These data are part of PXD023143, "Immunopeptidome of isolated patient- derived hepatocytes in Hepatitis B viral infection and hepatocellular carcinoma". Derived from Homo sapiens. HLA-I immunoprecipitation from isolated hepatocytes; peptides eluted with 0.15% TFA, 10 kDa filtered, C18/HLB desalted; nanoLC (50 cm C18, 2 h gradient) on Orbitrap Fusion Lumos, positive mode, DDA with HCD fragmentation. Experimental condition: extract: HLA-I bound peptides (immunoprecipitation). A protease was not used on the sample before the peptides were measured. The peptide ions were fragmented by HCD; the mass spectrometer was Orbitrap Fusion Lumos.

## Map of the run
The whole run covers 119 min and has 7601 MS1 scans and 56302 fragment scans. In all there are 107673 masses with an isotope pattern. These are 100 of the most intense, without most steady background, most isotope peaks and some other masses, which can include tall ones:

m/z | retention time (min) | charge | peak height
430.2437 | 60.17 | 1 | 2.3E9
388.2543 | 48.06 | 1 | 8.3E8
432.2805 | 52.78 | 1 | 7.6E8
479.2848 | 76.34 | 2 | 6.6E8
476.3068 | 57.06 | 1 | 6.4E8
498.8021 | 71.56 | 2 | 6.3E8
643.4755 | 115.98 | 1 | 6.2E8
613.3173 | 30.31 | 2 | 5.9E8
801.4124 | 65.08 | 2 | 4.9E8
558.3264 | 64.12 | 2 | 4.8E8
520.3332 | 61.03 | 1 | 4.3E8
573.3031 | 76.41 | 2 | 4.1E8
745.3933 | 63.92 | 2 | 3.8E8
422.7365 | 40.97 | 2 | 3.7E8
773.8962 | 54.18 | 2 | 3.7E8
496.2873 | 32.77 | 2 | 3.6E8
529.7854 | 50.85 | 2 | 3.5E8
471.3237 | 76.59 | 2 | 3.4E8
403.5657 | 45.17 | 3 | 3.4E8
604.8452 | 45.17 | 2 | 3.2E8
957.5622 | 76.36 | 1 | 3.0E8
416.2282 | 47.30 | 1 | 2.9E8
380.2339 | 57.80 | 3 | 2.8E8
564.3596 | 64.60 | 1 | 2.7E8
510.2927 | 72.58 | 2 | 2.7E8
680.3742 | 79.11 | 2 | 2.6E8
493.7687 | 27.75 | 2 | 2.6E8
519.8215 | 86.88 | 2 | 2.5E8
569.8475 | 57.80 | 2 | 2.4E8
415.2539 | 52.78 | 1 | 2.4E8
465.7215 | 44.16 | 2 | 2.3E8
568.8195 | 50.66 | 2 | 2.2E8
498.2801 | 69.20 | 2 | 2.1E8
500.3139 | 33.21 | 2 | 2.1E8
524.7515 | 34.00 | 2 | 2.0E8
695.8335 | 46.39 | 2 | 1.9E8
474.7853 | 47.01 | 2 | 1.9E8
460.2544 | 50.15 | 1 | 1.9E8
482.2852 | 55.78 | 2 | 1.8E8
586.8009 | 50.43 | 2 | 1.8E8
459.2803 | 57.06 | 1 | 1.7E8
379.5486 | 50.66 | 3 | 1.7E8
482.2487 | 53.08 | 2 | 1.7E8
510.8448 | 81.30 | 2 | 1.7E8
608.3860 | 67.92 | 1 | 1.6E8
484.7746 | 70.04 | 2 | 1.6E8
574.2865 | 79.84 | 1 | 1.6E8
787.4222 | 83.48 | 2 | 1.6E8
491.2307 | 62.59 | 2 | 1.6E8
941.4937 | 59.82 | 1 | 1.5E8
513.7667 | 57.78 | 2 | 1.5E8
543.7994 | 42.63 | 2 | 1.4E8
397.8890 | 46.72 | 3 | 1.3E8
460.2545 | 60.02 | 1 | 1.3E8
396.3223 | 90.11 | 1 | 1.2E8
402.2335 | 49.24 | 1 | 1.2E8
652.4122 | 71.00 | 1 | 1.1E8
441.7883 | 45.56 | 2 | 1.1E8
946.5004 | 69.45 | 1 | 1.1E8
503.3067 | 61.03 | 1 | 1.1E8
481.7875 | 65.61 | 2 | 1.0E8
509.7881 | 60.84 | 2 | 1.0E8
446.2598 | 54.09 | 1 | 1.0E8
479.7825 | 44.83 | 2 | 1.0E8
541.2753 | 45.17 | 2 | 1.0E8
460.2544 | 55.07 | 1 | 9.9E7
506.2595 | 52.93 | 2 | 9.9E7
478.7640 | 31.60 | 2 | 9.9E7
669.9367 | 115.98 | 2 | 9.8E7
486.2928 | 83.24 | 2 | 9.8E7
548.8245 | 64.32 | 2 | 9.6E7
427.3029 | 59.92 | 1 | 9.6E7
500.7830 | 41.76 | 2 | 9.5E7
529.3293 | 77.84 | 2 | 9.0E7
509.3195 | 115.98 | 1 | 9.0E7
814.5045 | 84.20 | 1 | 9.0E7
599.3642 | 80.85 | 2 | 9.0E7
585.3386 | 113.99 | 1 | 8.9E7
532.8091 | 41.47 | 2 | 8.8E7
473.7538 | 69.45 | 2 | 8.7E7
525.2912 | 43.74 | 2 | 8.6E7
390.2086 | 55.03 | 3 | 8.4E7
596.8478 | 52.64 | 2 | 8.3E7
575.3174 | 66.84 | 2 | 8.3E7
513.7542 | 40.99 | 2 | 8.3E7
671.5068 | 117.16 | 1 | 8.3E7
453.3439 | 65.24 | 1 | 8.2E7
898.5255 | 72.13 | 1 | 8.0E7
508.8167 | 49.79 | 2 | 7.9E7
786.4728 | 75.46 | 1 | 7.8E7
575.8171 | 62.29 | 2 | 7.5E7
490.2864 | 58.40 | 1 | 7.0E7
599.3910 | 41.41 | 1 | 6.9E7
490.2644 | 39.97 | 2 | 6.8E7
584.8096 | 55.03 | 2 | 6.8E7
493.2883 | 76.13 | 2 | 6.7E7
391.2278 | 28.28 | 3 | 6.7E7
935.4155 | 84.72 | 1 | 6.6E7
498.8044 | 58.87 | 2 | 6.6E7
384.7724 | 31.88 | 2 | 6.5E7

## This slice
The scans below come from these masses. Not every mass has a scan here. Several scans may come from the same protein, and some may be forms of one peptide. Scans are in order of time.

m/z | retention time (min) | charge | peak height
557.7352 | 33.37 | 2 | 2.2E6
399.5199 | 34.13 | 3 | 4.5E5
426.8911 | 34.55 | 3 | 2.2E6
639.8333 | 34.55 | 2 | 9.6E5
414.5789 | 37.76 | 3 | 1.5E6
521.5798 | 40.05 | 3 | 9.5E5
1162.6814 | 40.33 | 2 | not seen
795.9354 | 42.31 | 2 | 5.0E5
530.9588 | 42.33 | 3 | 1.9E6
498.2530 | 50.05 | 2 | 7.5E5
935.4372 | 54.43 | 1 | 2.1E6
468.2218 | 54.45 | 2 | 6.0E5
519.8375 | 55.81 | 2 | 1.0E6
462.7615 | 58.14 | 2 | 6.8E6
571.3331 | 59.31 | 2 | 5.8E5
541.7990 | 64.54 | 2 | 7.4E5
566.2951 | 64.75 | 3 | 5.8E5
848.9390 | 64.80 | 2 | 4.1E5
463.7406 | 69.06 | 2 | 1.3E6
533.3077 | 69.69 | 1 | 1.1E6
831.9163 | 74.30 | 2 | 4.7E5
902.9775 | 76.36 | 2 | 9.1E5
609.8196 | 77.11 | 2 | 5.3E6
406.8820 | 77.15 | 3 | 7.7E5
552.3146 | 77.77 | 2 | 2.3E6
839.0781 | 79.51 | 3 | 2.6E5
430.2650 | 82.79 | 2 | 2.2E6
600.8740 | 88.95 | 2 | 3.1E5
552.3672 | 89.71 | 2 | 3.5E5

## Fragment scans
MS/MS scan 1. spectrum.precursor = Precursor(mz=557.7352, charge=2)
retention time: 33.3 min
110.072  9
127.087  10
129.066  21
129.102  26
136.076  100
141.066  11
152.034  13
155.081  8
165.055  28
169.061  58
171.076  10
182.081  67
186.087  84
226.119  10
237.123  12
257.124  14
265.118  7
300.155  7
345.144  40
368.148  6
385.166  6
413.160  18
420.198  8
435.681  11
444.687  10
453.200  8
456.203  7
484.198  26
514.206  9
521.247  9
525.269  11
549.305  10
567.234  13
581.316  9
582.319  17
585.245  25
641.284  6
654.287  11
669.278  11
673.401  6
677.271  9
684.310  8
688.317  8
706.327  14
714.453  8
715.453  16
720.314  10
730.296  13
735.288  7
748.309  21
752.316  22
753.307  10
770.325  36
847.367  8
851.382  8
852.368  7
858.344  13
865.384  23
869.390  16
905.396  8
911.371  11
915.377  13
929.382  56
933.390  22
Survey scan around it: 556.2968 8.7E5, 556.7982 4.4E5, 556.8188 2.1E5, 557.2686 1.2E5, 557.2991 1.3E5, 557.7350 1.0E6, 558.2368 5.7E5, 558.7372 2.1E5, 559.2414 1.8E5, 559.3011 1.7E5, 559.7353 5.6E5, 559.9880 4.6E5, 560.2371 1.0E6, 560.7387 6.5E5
Match: GQAGM(+15.99)HATYY
Reliability: confident, 99%
Close rivals: -
Annotation:
| m/z | ion |
|---|---|
| 182.081 | y1 |
| 345.144 | y2 |
| 654.287 | y5 |
| 858.344 | y7 |
| 929.382 | y8 |
| 186.087 | b2 |
| 257.124 | b3 |
| 669.278 | b7 |
| 770.325 | b8 |
| 933.390 | b9 |
| 865.384 | y8-CH4SO |
| 911.371 | y8-H2O |
| 169.061 | b2-NH3 |
| 706.327 | b8-CH4SO |
| 752.316 | b8-H2O |
| 869.390 | b9-CH4SO |
| 915.377 | b9-H2O |
| 641.284 | a7 |
| 905.396 | a9 |
| 129.066 | internal-AG |
| 237.123 | internal-TY-CO |
| 265.118 | internal-TY |
| 413.160 | internal-AGM(+15.99)H |
| 110.072 | immonium H |
| 136.076 | immonium Y |

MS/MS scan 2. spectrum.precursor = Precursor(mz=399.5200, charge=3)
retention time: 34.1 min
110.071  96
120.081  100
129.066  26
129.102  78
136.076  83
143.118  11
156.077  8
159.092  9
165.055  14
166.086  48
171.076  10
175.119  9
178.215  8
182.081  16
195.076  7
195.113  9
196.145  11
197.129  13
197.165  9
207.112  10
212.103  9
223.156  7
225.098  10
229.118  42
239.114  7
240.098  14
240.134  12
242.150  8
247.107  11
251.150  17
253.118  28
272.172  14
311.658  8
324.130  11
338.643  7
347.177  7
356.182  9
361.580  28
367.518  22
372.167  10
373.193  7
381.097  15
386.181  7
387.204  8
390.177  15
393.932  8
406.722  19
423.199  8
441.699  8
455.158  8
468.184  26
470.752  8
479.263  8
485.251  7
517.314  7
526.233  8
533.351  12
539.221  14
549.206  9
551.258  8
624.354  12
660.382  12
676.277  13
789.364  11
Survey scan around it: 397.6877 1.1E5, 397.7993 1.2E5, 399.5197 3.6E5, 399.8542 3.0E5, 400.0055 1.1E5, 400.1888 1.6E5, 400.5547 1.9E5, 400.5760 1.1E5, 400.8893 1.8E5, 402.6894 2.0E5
Match: QQNDAHLHSF
Reliability: fairly confident, 90%
Close rivals: -
Annotation:
| m/z | ion |
|---|---|
| 166.086 | y1 |
| 253.118 | y2 |
| 390.177 | y3 |
| 356.182 | y6(2+) |
| 372.167 | y3-H2O |
| 485.251 | y4-H2O |
| 311.658 | y5-H2O(2+) |
| 347.177 | y6-H2O(2+) |
| 526.233 | y9-NH3(2+) |
| 239.114 | b2-H2O |
| 240.098 | b2-NH3 |
| 468.184 | b4-H2O |
| 539.221 | b5-H2O |
| 676.277 | b6-H2O |
| 338.643 | b6-H2O(2+) |
| 789.364 | b7-H2O |
| 324.130 | internal-DAH |
| 110.071 | immonium H |
| 120.081 | immonium F |

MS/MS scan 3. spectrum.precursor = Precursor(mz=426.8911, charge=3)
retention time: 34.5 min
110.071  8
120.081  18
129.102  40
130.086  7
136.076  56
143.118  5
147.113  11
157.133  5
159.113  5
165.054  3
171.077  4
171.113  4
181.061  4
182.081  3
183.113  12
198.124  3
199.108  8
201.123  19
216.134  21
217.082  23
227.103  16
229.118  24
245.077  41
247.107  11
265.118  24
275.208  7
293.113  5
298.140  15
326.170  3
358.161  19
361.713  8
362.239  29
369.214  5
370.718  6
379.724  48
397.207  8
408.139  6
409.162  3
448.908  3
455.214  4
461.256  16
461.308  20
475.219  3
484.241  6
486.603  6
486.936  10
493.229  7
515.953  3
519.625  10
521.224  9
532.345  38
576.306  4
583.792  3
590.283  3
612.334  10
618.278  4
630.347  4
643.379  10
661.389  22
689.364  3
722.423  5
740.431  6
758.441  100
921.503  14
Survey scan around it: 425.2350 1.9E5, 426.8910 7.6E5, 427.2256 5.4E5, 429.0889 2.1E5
Match: LDEYPEAVSKK
Reliability: confident, 99%
Close rivals: -
Annotation:
| m/z | ion |
|---|---|
| 147.113 | y1 |
| 275.208 | y2 |
| 362.239 | y3 |
| 461.308 | y4 |
| 532.345 | y5 |
| 661.389 | y6 |
| 758.441 | y7 |
| 379.724 | y7(2+) |
| 921.503 | y8 |
| 461.256 | y8(2+) |
| 229.118 | b2 |
| 358.161 | b3 |
| 521.224 | b4 |
| 618.278 | b5 |
| 129.102 | y1-H2O |
| 130.086 | y1-NH3 |
| 643.379 | y6-H2O |
| 740.431 | y7-H2O |
| 370.718 | y7-H2O(2+) |
| 201.123 | a2 |
| 493.229 | a4 |
| 590.283 | a5 |
| 143.118 | internal-AV-CO |
| 171.113 | internal-AV |
| 198.124 | internal-SK-H2O |
| 199.108 | internal-PE-CO |
| 216.134 | internal-SK |
| 217.082 | internal-DE-CO |
| 227.103 | internal-PE |
| 245.077 | internal-DE |
| 265.118 | internal-EY-CO |
| 293.113 | internal-EY |
| 298.140 | internal-PEA |
| 397.207 | internal-PEAV |
| 408.139 | internal-DEY |
| 484.241 | internal-PEAVS |
| 612.334 | internal-PEAVSK |
| 136.076 | immonium Y |

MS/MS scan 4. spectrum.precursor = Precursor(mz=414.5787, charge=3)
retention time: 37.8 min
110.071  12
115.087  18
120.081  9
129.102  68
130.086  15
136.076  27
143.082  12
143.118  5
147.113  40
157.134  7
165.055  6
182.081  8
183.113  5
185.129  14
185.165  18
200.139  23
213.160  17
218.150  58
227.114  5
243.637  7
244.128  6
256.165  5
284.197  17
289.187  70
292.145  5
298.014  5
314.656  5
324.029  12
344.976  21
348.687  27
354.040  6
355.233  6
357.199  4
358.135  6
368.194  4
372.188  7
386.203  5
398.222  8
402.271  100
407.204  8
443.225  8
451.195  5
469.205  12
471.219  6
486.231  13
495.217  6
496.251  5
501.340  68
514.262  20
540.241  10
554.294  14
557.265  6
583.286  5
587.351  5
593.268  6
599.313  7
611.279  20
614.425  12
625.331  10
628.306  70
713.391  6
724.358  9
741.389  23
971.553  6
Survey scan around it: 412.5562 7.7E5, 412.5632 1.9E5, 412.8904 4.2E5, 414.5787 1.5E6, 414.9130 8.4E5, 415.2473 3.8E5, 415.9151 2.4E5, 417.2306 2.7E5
Match: AAKDGANIVIAAK
Reliability: confident, 99%
Close rivals: -
Annotation:
| m/z | ion |
|---|---|
| 147.113 | y1 |
| 218.150 | y2 |
| 289.187 | y3 |
| 402.271 | y4 |
| 501.340 | y5 |
| 614.425 | y6 |
| 971.553 | y10 |
| 143.082 | b2 |
| 386.203 | b4 |
| 443.225 | b5 |
| 514.262 | b6 |
| 628.306 | b7 |
| 314.656 | b7(2+) |
| 741.389 | b8 |
| 129.102 | y1-H2O |
| 130.086 | y1-NH3 |
| 200.139 | y2-H2O |
| 368.194 | b4-H2O |
| 496.251 | b6-H2O |
| 611.279 | b7-NH3 |
| 724.358 | b8-NH3 |
| 115.087 | a2 |
| 713.391 | a8 |
| 157.134 | internal-IA-CO |
| 185.129 | internal-IA |
| 185.165 | internal-IV-CO |
| 213.160 | internal-IV |
| 244.128 | internal-KD |
| 256.165 | internal-IAA |
| 284.197 | internal-VIA |
| 355.233 | internal-VIAA |
| 358.135 | internal-DGAN |
| 372.188 | internal-AKDG |

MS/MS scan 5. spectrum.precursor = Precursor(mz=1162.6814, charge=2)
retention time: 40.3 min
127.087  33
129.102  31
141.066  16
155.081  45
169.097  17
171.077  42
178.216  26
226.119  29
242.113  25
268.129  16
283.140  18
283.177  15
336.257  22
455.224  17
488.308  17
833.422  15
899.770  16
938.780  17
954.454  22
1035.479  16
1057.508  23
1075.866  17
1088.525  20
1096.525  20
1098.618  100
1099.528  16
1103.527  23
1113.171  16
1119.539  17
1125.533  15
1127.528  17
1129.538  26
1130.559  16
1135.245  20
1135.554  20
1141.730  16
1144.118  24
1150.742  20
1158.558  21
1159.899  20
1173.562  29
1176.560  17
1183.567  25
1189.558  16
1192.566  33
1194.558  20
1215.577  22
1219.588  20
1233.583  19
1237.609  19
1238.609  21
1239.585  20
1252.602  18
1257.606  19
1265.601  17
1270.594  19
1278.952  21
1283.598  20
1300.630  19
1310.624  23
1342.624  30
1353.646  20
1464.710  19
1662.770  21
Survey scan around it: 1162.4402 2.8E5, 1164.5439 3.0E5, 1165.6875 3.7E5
Match: not identified

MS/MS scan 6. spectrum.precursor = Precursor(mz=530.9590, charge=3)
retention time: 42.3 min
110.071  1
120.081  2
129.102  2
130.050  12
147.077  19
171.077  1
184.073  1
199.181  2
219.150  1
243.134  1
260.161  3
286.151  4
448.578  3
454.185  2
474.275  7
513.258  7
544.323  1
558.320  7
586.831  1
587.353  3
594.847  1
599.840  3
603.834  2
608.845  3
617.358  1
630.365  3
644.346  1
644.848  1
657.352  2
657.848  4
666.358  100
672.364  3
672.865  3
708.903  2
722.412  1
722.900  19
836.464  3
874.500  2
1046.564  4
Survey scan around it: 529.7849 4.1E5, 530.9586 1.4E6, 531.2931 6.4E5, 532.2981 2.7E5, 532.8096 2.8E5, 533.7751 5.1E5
Match: REPPPRTLPATDLQ
Reliability: fairly confident, 90%
Close rivals: -
Annotation:
| m/z | ion |
|---|---|
| 147.077 | y1 |
| 260.161 | y2 |
| 286.151 | b2 |
| 474.275 | b8(2+) |
| 558.320 | b10(2+) |
| 608.845 | b11(2+) |
| 666.358 | b12(2+) |
| 722.900 | b13(2+) |
| 130.050 | y1-NH3 |
| 243.134 | y2-NH3 |
| 644.848 | y12-NH3(2+) |
| 599.840 | b11-H2O(2+) |
| 657.352 | b12-H2O(2+) |
| 657.848 | b12-NH3(2+) |

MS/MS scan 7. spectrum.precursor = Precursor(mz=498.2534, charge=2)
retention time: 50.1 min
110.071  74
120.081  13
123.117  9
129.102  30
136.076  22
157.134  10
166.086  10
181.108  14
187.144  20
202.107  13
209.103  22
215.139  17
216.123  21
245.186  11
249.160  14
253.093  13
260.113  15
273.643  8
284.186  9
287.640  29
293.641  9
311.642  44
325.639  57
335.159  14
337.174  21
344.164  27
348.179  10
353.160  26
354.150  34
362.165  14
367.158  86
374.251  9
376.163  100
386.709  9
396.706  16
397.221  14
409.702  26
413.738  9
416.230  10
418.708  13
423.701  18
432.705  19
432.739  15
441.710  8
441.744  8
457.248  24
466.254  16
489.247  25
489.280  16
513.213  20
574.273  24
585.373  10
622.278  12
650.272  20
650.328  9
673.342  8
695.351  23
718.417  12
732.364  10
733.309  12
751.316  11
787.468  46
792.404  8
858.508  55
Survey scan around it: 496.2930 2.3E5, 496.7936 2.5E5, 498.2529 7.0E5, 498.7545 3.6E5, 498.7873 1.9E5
Match: HDM(+15.99)LHTLL
Reliability: confident, 98%
Close rivals: -
Annotation:
| m/z | ion |
|---|---|
| 245.186 | y2 |
| 253.093 | b2 |
| 513.213 | b4 |
| 650.272 | b5 |
| 325.639 | b5(2+) |
| 751.316 | b6 |
| 376.163 | b6(2+) |
| 432.705 | b7(2+) |
| 733.309 | b6-H2O |
| 367.158 | b6-H2O(2+) |
| 423.701 | b7-H2O(2+) |
| 622.278 | a5 |
| 466.254 | prec-CH4SO(2+) |
| 489.247 | prec-H2O(2+) |
| 110.071 | immonium H |

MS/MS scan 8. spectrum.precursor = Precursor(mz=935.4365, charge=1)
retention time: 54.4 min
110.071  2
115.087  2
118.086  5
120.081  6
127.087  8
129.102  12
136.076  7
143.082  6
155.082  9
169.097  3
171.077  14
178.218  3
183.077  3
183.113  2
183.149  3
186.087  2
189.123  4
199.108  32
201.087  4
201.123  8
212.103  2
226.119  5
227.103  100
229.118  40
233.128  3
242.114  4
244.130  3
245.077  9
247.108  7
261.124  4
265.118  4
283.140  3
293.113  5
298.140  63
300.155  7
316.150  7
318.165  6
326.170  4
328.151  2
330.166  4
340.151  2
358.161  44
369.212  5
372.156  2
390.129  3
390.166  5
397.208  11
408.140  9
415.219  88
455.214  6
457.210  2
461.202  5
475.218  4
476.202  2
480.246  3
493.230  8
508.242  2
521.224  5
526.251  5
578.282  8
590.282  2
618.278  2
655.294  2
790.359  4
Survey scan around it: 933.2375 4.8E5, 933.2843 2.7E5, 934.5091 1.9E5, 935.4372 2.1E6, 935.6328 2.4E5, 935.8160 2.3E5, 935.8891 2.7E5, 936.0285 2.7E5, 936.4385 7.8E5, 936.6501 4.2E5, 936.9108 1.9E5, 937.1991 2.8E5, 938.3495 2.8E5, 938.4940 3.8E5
Against scan 3, the neutral mass is about 343.22 Da lighter. Recurring here: scan 3's b2, b3, b4 and b5. Moved by the same mass: that scan's y4 to 118.086 (y1 here), y5 to 189.123 (y2 here), y6 to 318.165 (y3 here), y7 to 415.219 (y4 here), y8 to 578.282 (y5 here).
Match: LDEYPEAV
Reliability: confident, 99%
Close rivals: -
Annotation:
| m/z | ion |
|---|---|
| 118.086 | y1 |
| 189.123 | y2 |
| 318.165 | y3 |
| 415.219 | y4 |
| 578.282 | y5 |
| 229.118 | b2 |
| 358.161 | b3 |
| 521.224 | b4 |
| 618.278 | b5 |
| 300.155 | y3-H2O |
| 397.208 | y4-H2O |
| 201.123 | a2 |
| 330.166 | a3 |
| 493.230 | a4 |
| 590.282 | a5 |
| 298.140 | internal-PEA |
| 372.156 | internal-EYP-H2O |
| 390.129 | internal-DEY-H2O |
| 390.166 | internal-EYP |
| 408.140 | internal-DEY |
| 461.202 | internal-YPEA |
| 136.076 | immonium Y |

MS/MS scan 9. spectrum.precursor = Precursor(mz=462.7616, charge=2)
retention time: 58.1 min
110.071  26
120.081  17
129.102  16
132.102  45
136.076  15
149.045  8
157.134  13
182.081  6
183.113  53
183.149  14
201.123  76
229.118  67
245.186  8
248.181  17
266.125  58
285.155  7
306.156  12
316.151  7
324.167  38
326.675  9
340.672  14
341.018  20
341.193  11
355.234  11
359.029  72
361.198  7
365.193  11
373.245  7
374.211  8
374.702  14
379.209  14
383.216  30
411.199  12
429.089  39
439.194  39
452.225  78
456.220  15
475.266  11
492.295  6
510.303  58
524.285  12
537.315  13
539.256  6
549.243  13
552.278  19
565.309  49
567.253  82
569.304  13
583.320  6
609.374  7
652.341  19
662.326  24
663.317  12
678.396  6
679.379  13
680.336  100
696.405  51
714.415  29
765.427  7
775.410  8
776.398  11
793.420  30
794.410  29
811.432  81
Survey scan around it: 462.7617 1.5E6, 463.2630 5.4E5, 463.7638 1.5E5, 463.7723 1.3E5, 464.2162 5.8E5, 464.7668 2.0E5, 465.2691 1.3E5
Match: LDSVHQLL
Reliability: confident, 99%
Close rivals: -
Annotation:
| m/z | ion |
|---|---|
| 132.102 | y1 |
| 245.186 | y2 |
| 373.245 | y3 |
| 510.303 | y4 |
| 609.374 | y5 |
| 696.405 | y6 |
| 811.432 | y7 |
| 229.118 | b2 |
| 316.151 | b3 |
| 552.278 | b5 |
| 680.336 | b6 |
| 340.672 | b6(2+) |
| 793.420 | b7 |
| 355.234 | y3-H2O |
| 492.295 | y4-H2O |
| 678.396 | y6-H2O |
| 679.379 | y6-NH3 |
| 794.410 | y7-NH3 |
| 662.326 | b6-H2O |
| 775.410 | b7-H2O |
| 776.398 | b7-NH3 |
| 201.123 | a2 |
| 524.285 | a5 |
| 652.341 | a6 |
| 765.427 | a7 |
| 266.125 | internal-HQ |
| 306.156 | internal-SVH-H2O |
| 324.167 | internal-SVH |
| 365.193 | internal-VHQ |
| 379.209 | internal-HQL |
| 439.194 | internal-DSVH |
| 452.225 | internal-SVHQ |
| 110.071 | immonium H |

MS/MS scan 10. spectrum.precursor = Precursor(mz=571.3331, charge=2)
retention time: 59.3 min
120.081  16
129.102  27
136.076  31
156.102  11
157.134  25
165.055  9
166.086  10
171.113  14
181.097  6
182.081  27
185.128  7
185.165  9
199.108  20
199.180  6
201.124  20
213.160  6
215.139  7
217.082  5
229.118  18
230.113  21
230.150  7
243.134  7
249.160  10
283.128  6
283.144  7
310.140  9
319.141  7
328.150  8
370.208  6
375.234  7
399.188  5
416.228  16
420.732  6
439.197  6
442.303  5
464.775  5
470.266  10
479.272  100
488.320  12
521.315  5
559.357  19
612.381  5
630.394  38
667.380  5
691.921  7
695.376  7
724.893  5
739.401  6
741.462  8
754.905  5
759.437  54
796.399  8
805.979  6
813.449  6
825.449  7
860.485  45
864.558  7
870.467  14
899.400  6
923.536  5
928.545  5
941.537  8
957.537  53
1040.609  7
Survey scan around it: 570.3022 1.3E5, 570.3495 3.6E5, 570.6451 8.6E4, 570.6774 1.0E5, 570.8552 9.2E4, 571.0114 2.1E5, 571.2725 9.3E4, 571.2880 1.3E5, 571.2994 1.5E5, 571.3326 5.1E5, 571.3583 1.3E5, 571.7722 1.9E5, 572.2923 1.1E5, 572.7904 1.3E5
Match: ALPTEAALRTV
Reliability: confident, 99%
Close rivals: -
Annotation:
| m/z | ion |
|---|---|
| 375.234 | y3 |
| 488.320 | y4 |
| 559.357 | y5 |
| 630.394 | y6 |
| 759.437 | y7 |
| 860.485 | y8 |
| 957.537 | y9 |
| 479.272 | y9(2+) |
| 185.128 | b2 |
| 923.536 | b9 |
| 201.124 | y2-H2O |
| 612.381 | y6-H2O |
| 470.266 | y9-H2O(2+) |
| 157.134 | a2 |
| 171.113 | internal-PT-CO |
| 181.097 | internal-PT-H2O |
| 199.108 | internal-PT |
| 310.140 | internal-PTE-H2O |
| 328.150 | internal-PTE |
| 399.188 | internal-PTEA |

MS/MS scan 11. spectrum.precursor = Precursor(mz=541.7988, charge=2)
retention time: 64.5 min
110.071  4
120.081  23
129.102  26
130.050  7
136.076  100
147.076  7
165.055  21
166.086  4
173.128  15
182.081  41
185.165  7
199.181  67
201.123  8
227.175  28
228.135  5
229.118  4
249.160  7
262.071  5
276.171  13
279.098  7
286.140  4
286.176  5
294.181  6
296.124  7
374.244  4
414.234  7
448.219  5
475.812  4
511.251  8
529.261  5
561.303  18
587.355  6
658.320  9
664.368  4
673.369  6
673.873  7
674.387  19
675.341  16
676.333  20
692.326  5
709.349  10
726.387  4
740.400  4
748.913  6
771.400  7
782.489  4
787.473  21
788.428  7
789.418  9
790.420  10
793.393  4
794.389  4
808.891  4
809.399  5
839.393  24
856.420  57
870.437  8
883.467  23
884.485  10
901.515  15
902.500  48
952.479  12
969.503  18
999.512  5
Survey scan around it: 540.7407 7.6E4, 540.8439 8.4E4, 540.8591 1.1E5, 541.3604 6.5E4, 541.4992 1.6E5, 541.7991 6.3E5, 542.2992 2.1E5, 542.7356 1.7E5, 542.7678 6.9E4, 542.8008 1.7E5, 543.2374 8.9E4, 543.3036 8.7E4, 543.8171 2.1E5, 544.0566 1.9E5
Match: ILFKGDLNY
Reliability: confident, 99%
Close rivals: -
Annotation:
| m/z | ion |
|---|---|
| 182.081 | y1 |
| 296.124 | y2 |
| 709.349 | y6 |
| 856.420 | y7 |
| 969.503 | y8 |
| 227.175 | b2 |
| 374.244 | b3 |
| 674.387 | b6 |
| 787.473 | b7 |
| 901.515 | b8 |
| 279.098 | y2-NH3 |
| 692.326 | y6-NH3 |
| 839.393 | y7-NH3 |
| 952.479 | y8-NH3 |
| 884.485 | b8-NH3 |
| 199.181 | a2 |
| 201.123 | internal-DL-CO |
| 228.135 | internal-LN |
| 229.118 | internal-DL |
| 276.171 | internal-FK |
| 286.140 | internal-GDL |
| 414.234 | internal-KGDL |
| 448.219 | internal-FKGD |
| 120.081 | immonium F |
| 136.076 | immonium Y |

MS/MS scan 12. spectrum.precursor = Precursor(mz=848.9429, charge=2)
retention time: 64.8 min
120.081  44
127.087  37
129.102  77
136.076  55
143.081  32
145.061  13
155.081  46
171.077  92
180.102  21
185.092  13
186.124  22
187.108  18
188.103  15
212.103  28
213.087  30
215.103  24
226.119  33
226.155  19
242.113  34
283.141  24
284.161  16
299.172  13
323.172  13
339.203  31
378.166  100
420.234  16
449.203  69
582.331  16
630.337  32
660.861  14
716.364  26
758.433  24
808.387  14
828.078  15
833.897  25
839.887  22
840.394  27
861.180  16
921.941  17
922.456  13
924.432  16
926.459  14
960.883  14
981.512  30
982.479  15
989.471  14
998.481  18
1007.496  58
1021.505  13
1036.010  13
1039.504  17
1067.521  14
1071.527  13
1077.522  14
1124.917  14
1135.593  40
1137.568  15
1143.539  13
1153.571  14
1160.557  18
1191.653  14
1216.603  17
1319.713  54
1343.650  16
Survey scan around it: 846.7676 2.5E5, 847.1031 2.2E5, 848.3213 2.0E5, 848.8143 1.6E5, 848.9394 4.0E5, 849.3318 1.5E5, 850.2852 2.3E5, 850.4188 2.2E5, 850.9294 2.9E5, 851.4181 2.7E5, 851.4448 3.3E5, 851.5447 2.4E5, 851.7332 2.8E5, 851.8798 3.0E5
Match: DVYAIKPGHPLQPDF
Reliability: confident, 99%
Close rivals: -
Annotation:
| m/z | ion |
|---|---|
| 716.364 | y6 |
| 1007.496 | y9 |
| 1135.593 | y10 |
| 215.103 | b2 |
| 378.166 | b3 |
| 449.203 | b4 |
| 981.512 | b9 |
| 1191.653 | b11 |
| 1319.713 | b12 |
| 187.108 | a2 |
| 339.203 | internal-PLQ |
| 420.234 | internal-KPGH |
| 630.337 | internal-PGHPLQ |
| 120.081 | immonium F |
| 136.076 | immonium Y |

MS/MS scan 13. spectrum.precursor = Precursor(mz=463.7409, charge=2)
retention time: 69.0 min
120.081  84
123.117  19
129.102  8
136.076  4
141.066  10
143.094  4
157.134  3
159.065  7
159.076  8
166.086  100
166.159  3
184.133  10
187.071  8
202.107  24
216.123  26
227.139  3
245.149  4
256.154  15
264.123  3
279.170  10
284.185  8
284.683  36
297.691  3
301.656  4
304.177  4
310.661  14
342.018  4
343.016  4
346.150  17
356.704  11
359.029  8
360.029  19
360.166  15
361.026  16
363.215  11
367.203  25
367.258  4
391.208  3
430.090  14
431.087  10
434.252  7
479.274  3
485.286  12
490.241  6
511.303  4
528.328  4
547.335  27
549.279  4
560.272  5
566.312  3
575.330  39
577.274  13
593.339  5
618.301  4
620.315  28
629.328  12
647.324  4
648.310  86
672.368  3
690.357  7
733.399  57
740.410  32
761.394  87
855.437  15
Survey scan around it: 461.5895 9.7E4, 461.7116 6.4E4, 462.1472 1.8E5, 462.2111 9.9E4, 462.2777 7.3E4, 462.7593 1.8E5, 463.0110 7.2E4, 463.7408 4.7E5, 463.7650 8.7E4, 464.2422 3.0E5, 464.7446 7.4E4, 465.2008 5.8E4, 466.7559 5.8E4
Match: ADFRSALF
Reliability: confident, 99%
Close rivals: -
Annotation:
| m/z | ion |
|---|---|
| 166.086 | y1 |
| 279.170 | y2 |
| 593.339 | y5 |
| 740.410 | y6 |
| 855.437 | y7 |
| 187.071 | b2 |
| 490.241 | b4 |
| 577.274 | b5 |
| 648.310 | b6 |
| 761.394 | b7 |
| 575.330 | y5-H2O |
| 159.076 | a2 |
| 549.279 | a5 |
| 620.315 | a6 |
| 733.399 | a7 |
| 304.177 | internal-FR |
| 391.208 | internal-FRS |
| 120.081 | immonium F |

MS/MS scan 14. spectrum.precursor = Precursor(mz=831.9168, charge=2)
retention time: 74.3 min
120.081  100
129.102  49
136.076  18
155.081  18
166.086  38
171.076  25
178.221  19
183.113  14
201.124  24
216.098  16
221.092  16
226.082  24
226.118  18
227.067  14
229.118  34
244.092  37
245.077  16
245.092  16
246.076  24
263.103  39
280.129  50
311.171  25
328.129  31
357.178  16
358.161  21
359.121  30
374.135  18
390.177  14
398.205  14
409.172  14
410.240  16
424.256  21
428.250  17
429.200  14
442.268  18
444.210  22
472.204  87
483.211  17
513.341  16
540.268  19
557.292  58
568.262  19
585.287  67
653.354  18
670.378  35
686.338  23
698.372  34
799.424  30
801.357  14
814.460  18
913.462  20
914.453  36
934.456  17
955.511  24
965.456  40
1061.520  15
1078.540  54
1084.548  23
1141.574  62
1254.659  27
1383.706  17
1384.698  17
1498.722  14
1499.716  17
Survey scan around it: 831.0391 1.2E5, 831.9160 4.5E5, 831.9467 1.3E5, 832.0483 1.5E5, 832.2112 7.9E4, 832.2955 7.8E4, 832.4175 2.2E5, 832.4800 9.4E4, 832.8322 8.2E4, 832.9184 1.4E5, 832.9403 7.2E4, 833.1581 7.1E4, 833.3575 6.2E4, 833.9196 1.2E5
Match: IDENILKEEGIENF
Reliability: confident, 99%
Close rivals: -
Annotation:
| m/z | ion |
|---|---|
| 166.086 | y1 |
| 280.129 | y2 |
| 409.172 | y3 |
| 965.456 | y8 |
| 1078.540 | y9 |
| 229.118 | b2 |
| 358.161 | b3 |
| 472.204 | b4 |
| 585.287 | b5 |
| 698.372 | b6 |
| 955.511 | b8 |
| 1084.548 | b9 |
| 1141.574 | b10 |
| 1254.659 | b11 |
| 1383.706 | b12 |
| 263.103 | y2-NH3 |
| 1061.520 | y9-NH3 |
| 568.262 | b5-NH3 |
| 201.124 | a2 |
| 444.210 | a4 |
| 557.292 | a5 |
| 670.378 | a6 |
| 216.098 | internal-EN-CO |
| 226.082 | internal-EN-H2O |
| 227.067 | internal-DE-H2O |
| 244.092 | internal-EN |
| 245.077 | internal-DE |
| 357.178 | internal-ENI |
| 359.121 | internal-DEN |
| 429.200 | internal-EEGI |
| 120.081 | immonium F |
| 1384.698 | b12 isotope |

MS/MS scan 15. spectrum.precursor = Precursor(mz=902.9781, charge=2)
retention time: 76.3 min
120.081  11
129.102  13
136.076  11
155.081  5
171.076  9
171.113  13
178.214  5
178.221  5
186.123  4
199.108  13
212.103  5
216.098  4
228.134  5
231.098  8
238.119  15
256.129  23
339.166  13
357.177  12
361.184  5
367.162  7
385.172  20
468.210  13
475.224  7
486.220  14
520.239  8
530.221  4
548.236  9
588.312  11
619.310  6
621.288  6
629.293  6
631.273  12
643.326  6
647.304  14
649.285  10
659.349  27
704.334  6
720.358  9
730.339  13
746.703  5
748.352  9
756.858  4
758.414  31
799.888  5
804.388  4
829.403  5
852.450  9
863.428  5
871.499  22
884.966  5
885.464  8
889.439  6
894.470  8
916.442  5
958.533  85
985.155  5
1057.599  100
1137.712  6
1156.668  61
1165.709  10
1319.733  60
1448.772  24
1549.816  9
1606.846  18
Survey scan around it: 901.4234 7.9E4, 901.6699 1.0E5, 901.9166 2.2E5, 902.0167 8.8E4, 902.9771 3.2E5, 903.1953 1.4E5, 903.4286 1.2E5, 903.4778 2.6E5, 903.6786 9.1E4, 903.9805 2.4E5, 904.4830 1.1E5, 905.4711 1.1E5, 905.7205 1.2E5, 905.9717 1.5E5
Match: TPGTEYVVSIVALNGRE
Reliability: confident, 99%
Close rivals: -
Annotation:
| m/z | ion |
|---|---|
| 361.184 | y3 |
| 475.224 | y4 |
| 588.312 | y5 |
| 659.349 | y6 |
| 758.414 | y7 |
| 871.499 | y8 |
| 958.533 | y9 |
| 1057.599 | y10 |
| 1156.668 | y11 |
| 1319.733 | y12 |
| 1448.772 | y13 |
| 1549.816 | y14 |
| 1606.846 | y15 |
| 852.450 | y16(2+) |
| 199.108 | b2 |
| 256.129 | b3 |
| 357.177 | b4 |
| 486.220 | b5 |
| 649.285 | b6 |
| 748.352 | b7 |
| 238.119 | b3-H2O |
| 339.166 | b4-H2O |
| 468.210 | b5-H2O |
| 631.273 | b6-H2O |
| 730.339 | b7-H2O |
| 829.403 | b8-H2O |
| 916.442 | b9-H2O |
| 171.113 | a2 |
| 228.134 | a3 |
| 621.288 | a6 |
| 720.358 | a7 |
| 894.470 | prec-NH3(2+) |
| 155.081 | internal-PG |
| 231.098 | internal-TE |
| 385.172 | internal-PGTE |
| 548.236 | internal-PGTEY |
| 647.304 | internal-PGTEYV |
| 136.076 | immonium Y |

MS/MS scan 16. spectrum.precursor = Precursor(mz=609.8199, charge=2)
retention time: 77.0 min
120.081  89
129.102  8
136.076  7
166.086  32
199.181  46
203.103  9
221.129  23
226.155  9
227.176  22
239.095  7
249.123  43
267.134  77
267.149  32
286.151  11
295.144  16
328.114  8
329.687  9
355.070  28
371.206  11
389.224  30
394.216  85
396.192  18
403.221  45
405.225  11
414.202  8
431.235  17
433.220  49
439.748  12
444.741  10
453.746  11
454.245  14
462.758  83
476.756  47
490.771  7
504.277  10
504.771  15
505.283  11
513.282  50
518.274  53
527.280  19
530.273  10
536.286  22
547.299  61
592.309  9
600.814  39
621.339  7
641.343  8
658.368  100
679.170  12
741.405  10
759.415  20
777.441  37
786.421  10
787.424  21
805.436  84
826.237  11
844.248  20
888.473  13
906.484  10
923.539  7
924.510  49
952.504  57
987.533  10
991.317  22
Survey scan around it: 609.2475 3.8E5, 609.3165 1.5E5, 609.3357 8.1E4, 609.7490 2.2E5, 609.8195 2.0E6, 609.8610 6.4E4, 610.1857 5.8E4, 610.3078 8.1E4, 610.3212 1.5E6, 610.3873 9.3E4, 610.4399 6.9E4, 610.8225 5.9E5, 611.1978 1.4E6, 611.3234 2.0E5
Match: REFPKFFTF
Reliability: confident, 99%
Close rivals: -
Annotation:
| m/z | ion |
|---|---|
| 166.086 | y1 |
| 267.134 | y2 |
| 414.202 | y3 |
| 786.421 | y6 |
| 286.151 | b2 |
| 433.220 | b3 |
| 530.273 | b4 |
| 658.368 | b5 |
| 329.687 | b5(2+) |
| 805.436 | b6 |
| 403.221 | b6(2+) |
| 952.504 | b7 |
| 476.756 | b7(2+) |
| 527.280 | b8(2+) |
| 249.123 | y2-H2O |
| 396.192 | y3-H2O |
| 641.343 | b5-NH3 |
| 787.424 | b6-H2O |
| 394.216 | b6-H2O(2+) |
| 518.274 | b8-H2O(2+) |
| 405.225 | a3 |
| 777.441 | a6 |
| 924.510 | a7 |
| 600.814 | prec-H2O(2+) |
| 226.155 | internal-PK |
| 267.149 | internal-FF-CO |
| 295.144 | internal-FF |
| 621.339 | internal-PKFFT |
| 120.081 | immonium F |

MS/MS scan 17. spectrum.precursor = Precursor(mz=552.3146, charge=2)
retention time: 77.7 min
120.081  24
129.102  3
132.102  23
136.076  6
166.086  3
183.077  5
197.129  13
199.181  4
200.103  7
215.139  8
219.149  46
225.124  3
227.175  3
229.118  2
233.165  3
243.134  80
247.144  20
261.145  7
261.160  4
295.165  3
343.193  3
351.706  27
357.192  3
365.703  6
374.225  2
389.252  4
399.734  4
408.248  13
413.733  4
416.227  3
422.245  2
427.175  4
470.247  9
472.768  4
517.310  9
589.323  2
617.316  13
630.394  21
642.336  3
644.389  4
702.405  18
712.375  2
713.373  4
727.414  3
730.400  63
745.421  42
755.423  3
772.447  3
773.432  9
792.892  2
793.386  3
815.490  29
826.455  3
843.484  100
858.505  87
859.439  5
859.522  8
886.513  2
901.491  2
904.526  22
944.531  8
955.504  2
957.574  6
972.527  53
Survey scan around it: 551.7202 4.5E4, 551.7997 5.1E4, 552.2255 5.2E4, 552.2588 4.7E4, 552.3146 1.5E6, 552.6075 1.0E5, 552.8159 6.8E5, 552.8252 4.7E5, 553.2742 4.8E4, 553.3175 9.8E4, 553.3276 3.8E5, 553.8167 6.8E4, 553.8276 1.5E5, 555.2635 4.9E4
Match: AQNRFLLEL
Reliability: confident, 99%
Close rivals: -
Annotation:
| m/z | ion |
|---|---|
| 132.102 | y1 |
| 261.145 | y2 |
| 374.225 | y3 |
| 904.526 | y7 |
| 200.103 | b2 |
| 470.247 | b4 |
| 617.316 | b5 |
| 730.400 | b6 |
| 365.703 | b6(2+) |
| 843.484 | b7 |
| 422.245 | b7(2+) |
| 972.527 | b8 |
| 243.134 | y2-H2O |
| 886.513 | y7-H2O |
| 183.077 | b2-NH3 |
| 713.373 | b6-NH3 |
| 357.192 | b6-NH3(2+) |
| 826.455 | b7-NH3 |
| 413.733 | b7-NH3(2+) |
| 955.504 | b8-NH3 |
| 589.323 | a5 |
| 702.405 | a6 |
| 815.490 | a7 |
| 944.531 | a8 |
| 199.181 | internal-LL-CO |
| 227.175 | internal-LL |
| 233.165 | internal-FL-CO |
| 261.160 | internal-FL |
| 120.081 | immonium F |
Another precursor seems to contribute: FVIDLQTRL/2 at m/z 552.83, with b2 247.144, y3 389.252, y4 517.310, y5 630.394, y6 745.421, y7 858.505, y8 957.574

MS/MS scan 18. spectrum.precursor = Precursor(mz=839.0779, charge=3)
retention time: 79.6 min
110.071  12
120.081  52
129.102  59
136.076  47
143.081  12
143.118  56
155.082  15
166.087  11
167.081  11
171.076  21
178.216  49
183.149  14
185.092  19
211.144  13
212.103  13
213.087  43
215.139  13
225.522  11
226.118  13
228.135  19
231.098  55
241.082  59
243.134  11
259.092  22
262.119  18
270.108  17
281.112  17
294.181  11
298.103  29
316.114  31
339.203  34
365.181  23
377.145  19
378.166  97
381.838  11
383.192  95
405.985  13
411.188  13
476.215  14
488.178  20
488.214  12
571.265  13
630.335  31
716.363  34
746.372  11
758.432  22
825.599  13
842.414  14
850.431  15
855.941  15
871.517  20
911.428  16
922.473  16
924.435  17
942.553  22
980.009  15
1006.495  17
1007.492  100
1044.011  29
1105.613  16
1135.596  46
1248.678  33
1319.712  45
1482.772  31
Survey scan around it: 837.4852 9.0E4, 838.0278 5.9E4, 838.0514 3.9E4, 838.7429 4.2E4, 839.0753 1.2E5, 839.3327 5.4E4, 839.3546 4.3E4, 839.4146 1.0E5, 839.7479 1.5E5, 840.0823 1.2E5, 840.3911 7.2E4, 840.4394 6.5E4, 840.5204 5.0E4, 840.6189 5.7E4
Relative to scan 12, this peptide measures about 818.34 Da heavier. Recurring here: that scan's y6, y9 and y10.
Match: EEGIENFDVYAIKPGHPLQPDF
Reliability: confident, 99%
Close rivals: -
Annotation:
| m/z | ion |
|---|---|
| 166.087 | y1 |
| 281.112 | y2 |
| 378.166 | y3 |
| 716.363 | y6 |
| 1007.492 | y9 |
| 1135.596 | y10 |
| 1248.678 | y11 |
| 1319.712 | y12 |
| 1482.772 | y13 |
| 922.473 | y16(2+) |
| 1044.011 | y18(2+) |
| 259.092 | b2 |
| 316.114 | b3 |
| 488.214 | y4-H2O |
| 241.082 | b2-H2O |
| 298.103 | b3-H2O |
| 411.188 | b4-H2O |
| 231.098 | a2 |
| 155.082 | internal-PG |
| 183.149 | internal-PL-CO |
| 185.092 | internal-PD-CO |
| 211.144 | internal-PL |
| 213.087 | internal-PD |
| 215.139 | internal-IE-CO |
| 226.118 | internal-QP |
| 243.134 | internal-IE |
| 262.119 | internal-NF |
| 339.203 | internal-PLQ |
| 377.145 | internal-NFD |
| 476.215 | internal-NFDV |
| 630.335 | internal-PGHPLQ |
| 110.071 | immonium H |
| 120.081 | immonium F |
| 136.076 | immonium Y |

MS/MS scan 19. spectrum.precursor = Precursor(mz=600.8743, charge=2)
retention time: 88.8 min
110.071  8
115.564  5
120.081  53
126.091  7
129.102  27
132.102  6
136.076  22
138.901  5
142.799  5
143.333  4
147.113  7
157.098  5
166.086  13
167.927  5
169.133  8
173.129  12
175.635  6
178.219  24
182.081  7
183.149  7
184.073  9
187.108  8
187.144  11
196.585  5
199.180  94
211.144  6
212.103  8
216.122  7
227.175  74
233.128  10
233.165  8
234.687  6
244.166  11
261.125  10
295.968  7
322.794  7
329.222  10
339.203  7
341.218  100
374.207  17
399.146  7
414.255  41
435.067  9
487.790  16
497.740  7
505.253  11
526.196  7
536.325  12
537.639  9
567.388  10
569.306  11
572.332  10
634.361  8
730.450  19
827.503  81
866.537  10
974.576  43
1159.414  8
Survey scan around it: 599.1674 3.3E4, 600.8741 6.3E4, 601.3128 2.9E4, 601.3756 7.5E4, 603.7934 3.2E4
Match: LLFPYILPPK
Reliability: confident, 99%
Close rivals: -
Annotation:
| m/z | ion |
|---|---|
| 147.113 | y1 |
| 244.166 | y2 |
| 341.218 | y3 |
| 567.388 | y5 |
| 730.450 | y6 |
| 827.503 | y7 |
| 414.255 | y7(2+) |
| 974.576 | y8 |
| 487.790 | y8(2+) |
| 227.175 | b2 |
| 634.361 | b5 |
| 129.102 | y1-H2O |
| 199.180 | a2 |
| 183.149 | internal-LP-CO |
| 211.144 | internal-LP |
| 233.128 | internal-PY-CO |
| 261.125 | internal-PY |
| 374.207 | internal-PYI |
| 120.081 | immonium F |
| 136.076 | immonium Y |

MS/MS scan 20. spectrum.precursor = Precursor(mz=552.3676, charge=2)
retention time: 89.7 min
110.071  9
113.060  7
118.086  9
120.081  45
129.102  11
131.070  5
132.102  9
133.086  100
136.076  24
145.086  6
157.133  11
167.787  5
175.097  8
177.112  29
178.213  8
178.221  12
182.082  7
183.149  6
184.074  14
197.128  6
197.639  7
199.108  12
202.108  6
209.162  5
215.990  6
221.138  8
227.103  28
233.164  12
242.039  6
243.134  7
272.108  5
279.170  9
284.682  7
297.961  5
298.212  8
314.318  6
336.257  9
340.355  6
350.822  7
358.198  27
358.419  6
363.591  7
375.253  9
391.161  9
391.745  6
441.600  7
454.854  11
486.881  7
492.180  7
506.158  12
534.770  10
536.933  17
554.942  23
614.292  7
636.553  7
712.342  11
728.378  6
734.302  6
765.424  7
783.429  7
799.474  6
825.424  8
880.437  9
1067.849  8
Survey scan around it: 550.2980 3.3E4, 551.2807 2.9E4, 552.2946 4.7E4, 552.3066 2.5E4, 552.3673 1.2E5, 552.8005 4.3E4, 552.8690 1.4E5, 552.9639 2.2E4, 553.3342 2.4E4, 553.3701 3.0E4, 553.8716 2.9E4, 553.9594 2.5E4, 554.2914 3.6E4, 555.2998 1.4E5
Match: unassigned

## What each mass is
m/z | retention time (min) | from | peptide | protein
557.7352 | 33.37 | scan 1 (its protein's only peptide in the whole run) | GQAGM(+15.99)HATYY | TOMM40 (rests on one peptide)
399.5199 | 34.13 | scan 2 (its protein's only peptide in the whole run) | QQNDAHLHSF | NFKBIZ (rests on one peptide)
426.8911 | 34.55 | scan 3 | LDEYPEAVSKK | HSDL2
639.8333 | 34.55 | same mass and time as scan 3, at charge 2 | LDEYPEAVSKK | HSDL2
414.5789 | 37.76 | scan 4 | AAKDGANIVIAAK | HSDL2
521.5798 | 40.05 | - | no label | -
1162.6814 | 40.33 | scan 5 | no label | -
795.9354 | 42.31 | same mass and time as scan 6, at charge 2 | REPPPRTLPATDLQ | PGLYRP2
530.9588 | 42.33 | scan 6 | REPPPRTLPATDLQ | PGLYRP2
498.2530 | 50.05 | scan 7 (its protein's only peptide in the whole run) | HDM(+15.99)LHTLL | COQ4 (rests on one peptide)
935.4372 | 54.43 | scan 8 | LDEYPEAV | HSDL2
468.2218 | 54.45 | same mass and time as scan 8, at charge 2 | LDEYPEAV | HSDL2
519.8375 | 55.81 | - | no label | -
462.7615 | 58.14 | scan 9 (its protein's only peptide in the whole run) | LDSVHQLL | MTMR4 (rests on one peptide)
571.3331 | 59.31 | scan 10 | ALPTEAALRTV | PGLYRP2
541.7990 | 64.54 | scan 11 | ILFKGDLNY | ARMT1
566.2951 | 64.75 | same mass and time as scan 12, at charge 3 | DVYAIKPGHPLQPDF | HSDL2
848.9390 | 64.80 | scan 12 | DVYAIKPGHPLQPDF | HSDL2
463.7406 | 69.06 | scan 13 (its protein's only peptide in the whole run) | ADFRSALF | TMTC3 (rests on one peptide)
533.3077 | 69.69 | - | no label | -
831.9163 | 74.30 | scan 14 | IDENILKEEGIENF | HSDL2
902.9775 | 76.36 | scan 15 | TPGTEYVVSIVALNGRE | FN1
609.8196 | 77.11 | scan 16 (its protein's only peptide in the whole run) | REFPKFFTF | ACACA (rests on one peptide)
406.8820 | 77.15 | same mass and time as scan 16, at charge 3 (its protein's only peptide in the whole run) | REFPKFFTF | ACACA (rests on one peptide)
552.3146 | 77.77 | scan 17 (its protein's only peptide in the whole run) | AQNRFLLEL | RNH1 (rests on one peptide)
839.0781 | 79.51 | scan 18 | EEGIENFDVYAIKPGHPLQPDF | HSDL2
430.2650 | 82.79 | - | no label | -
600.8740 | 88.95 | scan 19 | LLFPYILPPK | SNX14
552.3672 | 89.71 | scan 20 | no label | -

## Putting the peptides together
- Scans 3, 4, 8, 12, 14 and 18: 6 peptides of Hydroxysteroid dehydrogenase-like protein 2 (HSDL2, Q6YN16). These scans cover residues 30-42, 244-272 and 274-284 of its 418 residues.
- Scans 6 and 10: 2 peptides of N-acetylmuramoyl-L-alanine amidase (PGLYRP2, Q96PD5). These scans cover residues 489-499 and 563-576 of its 576 residues.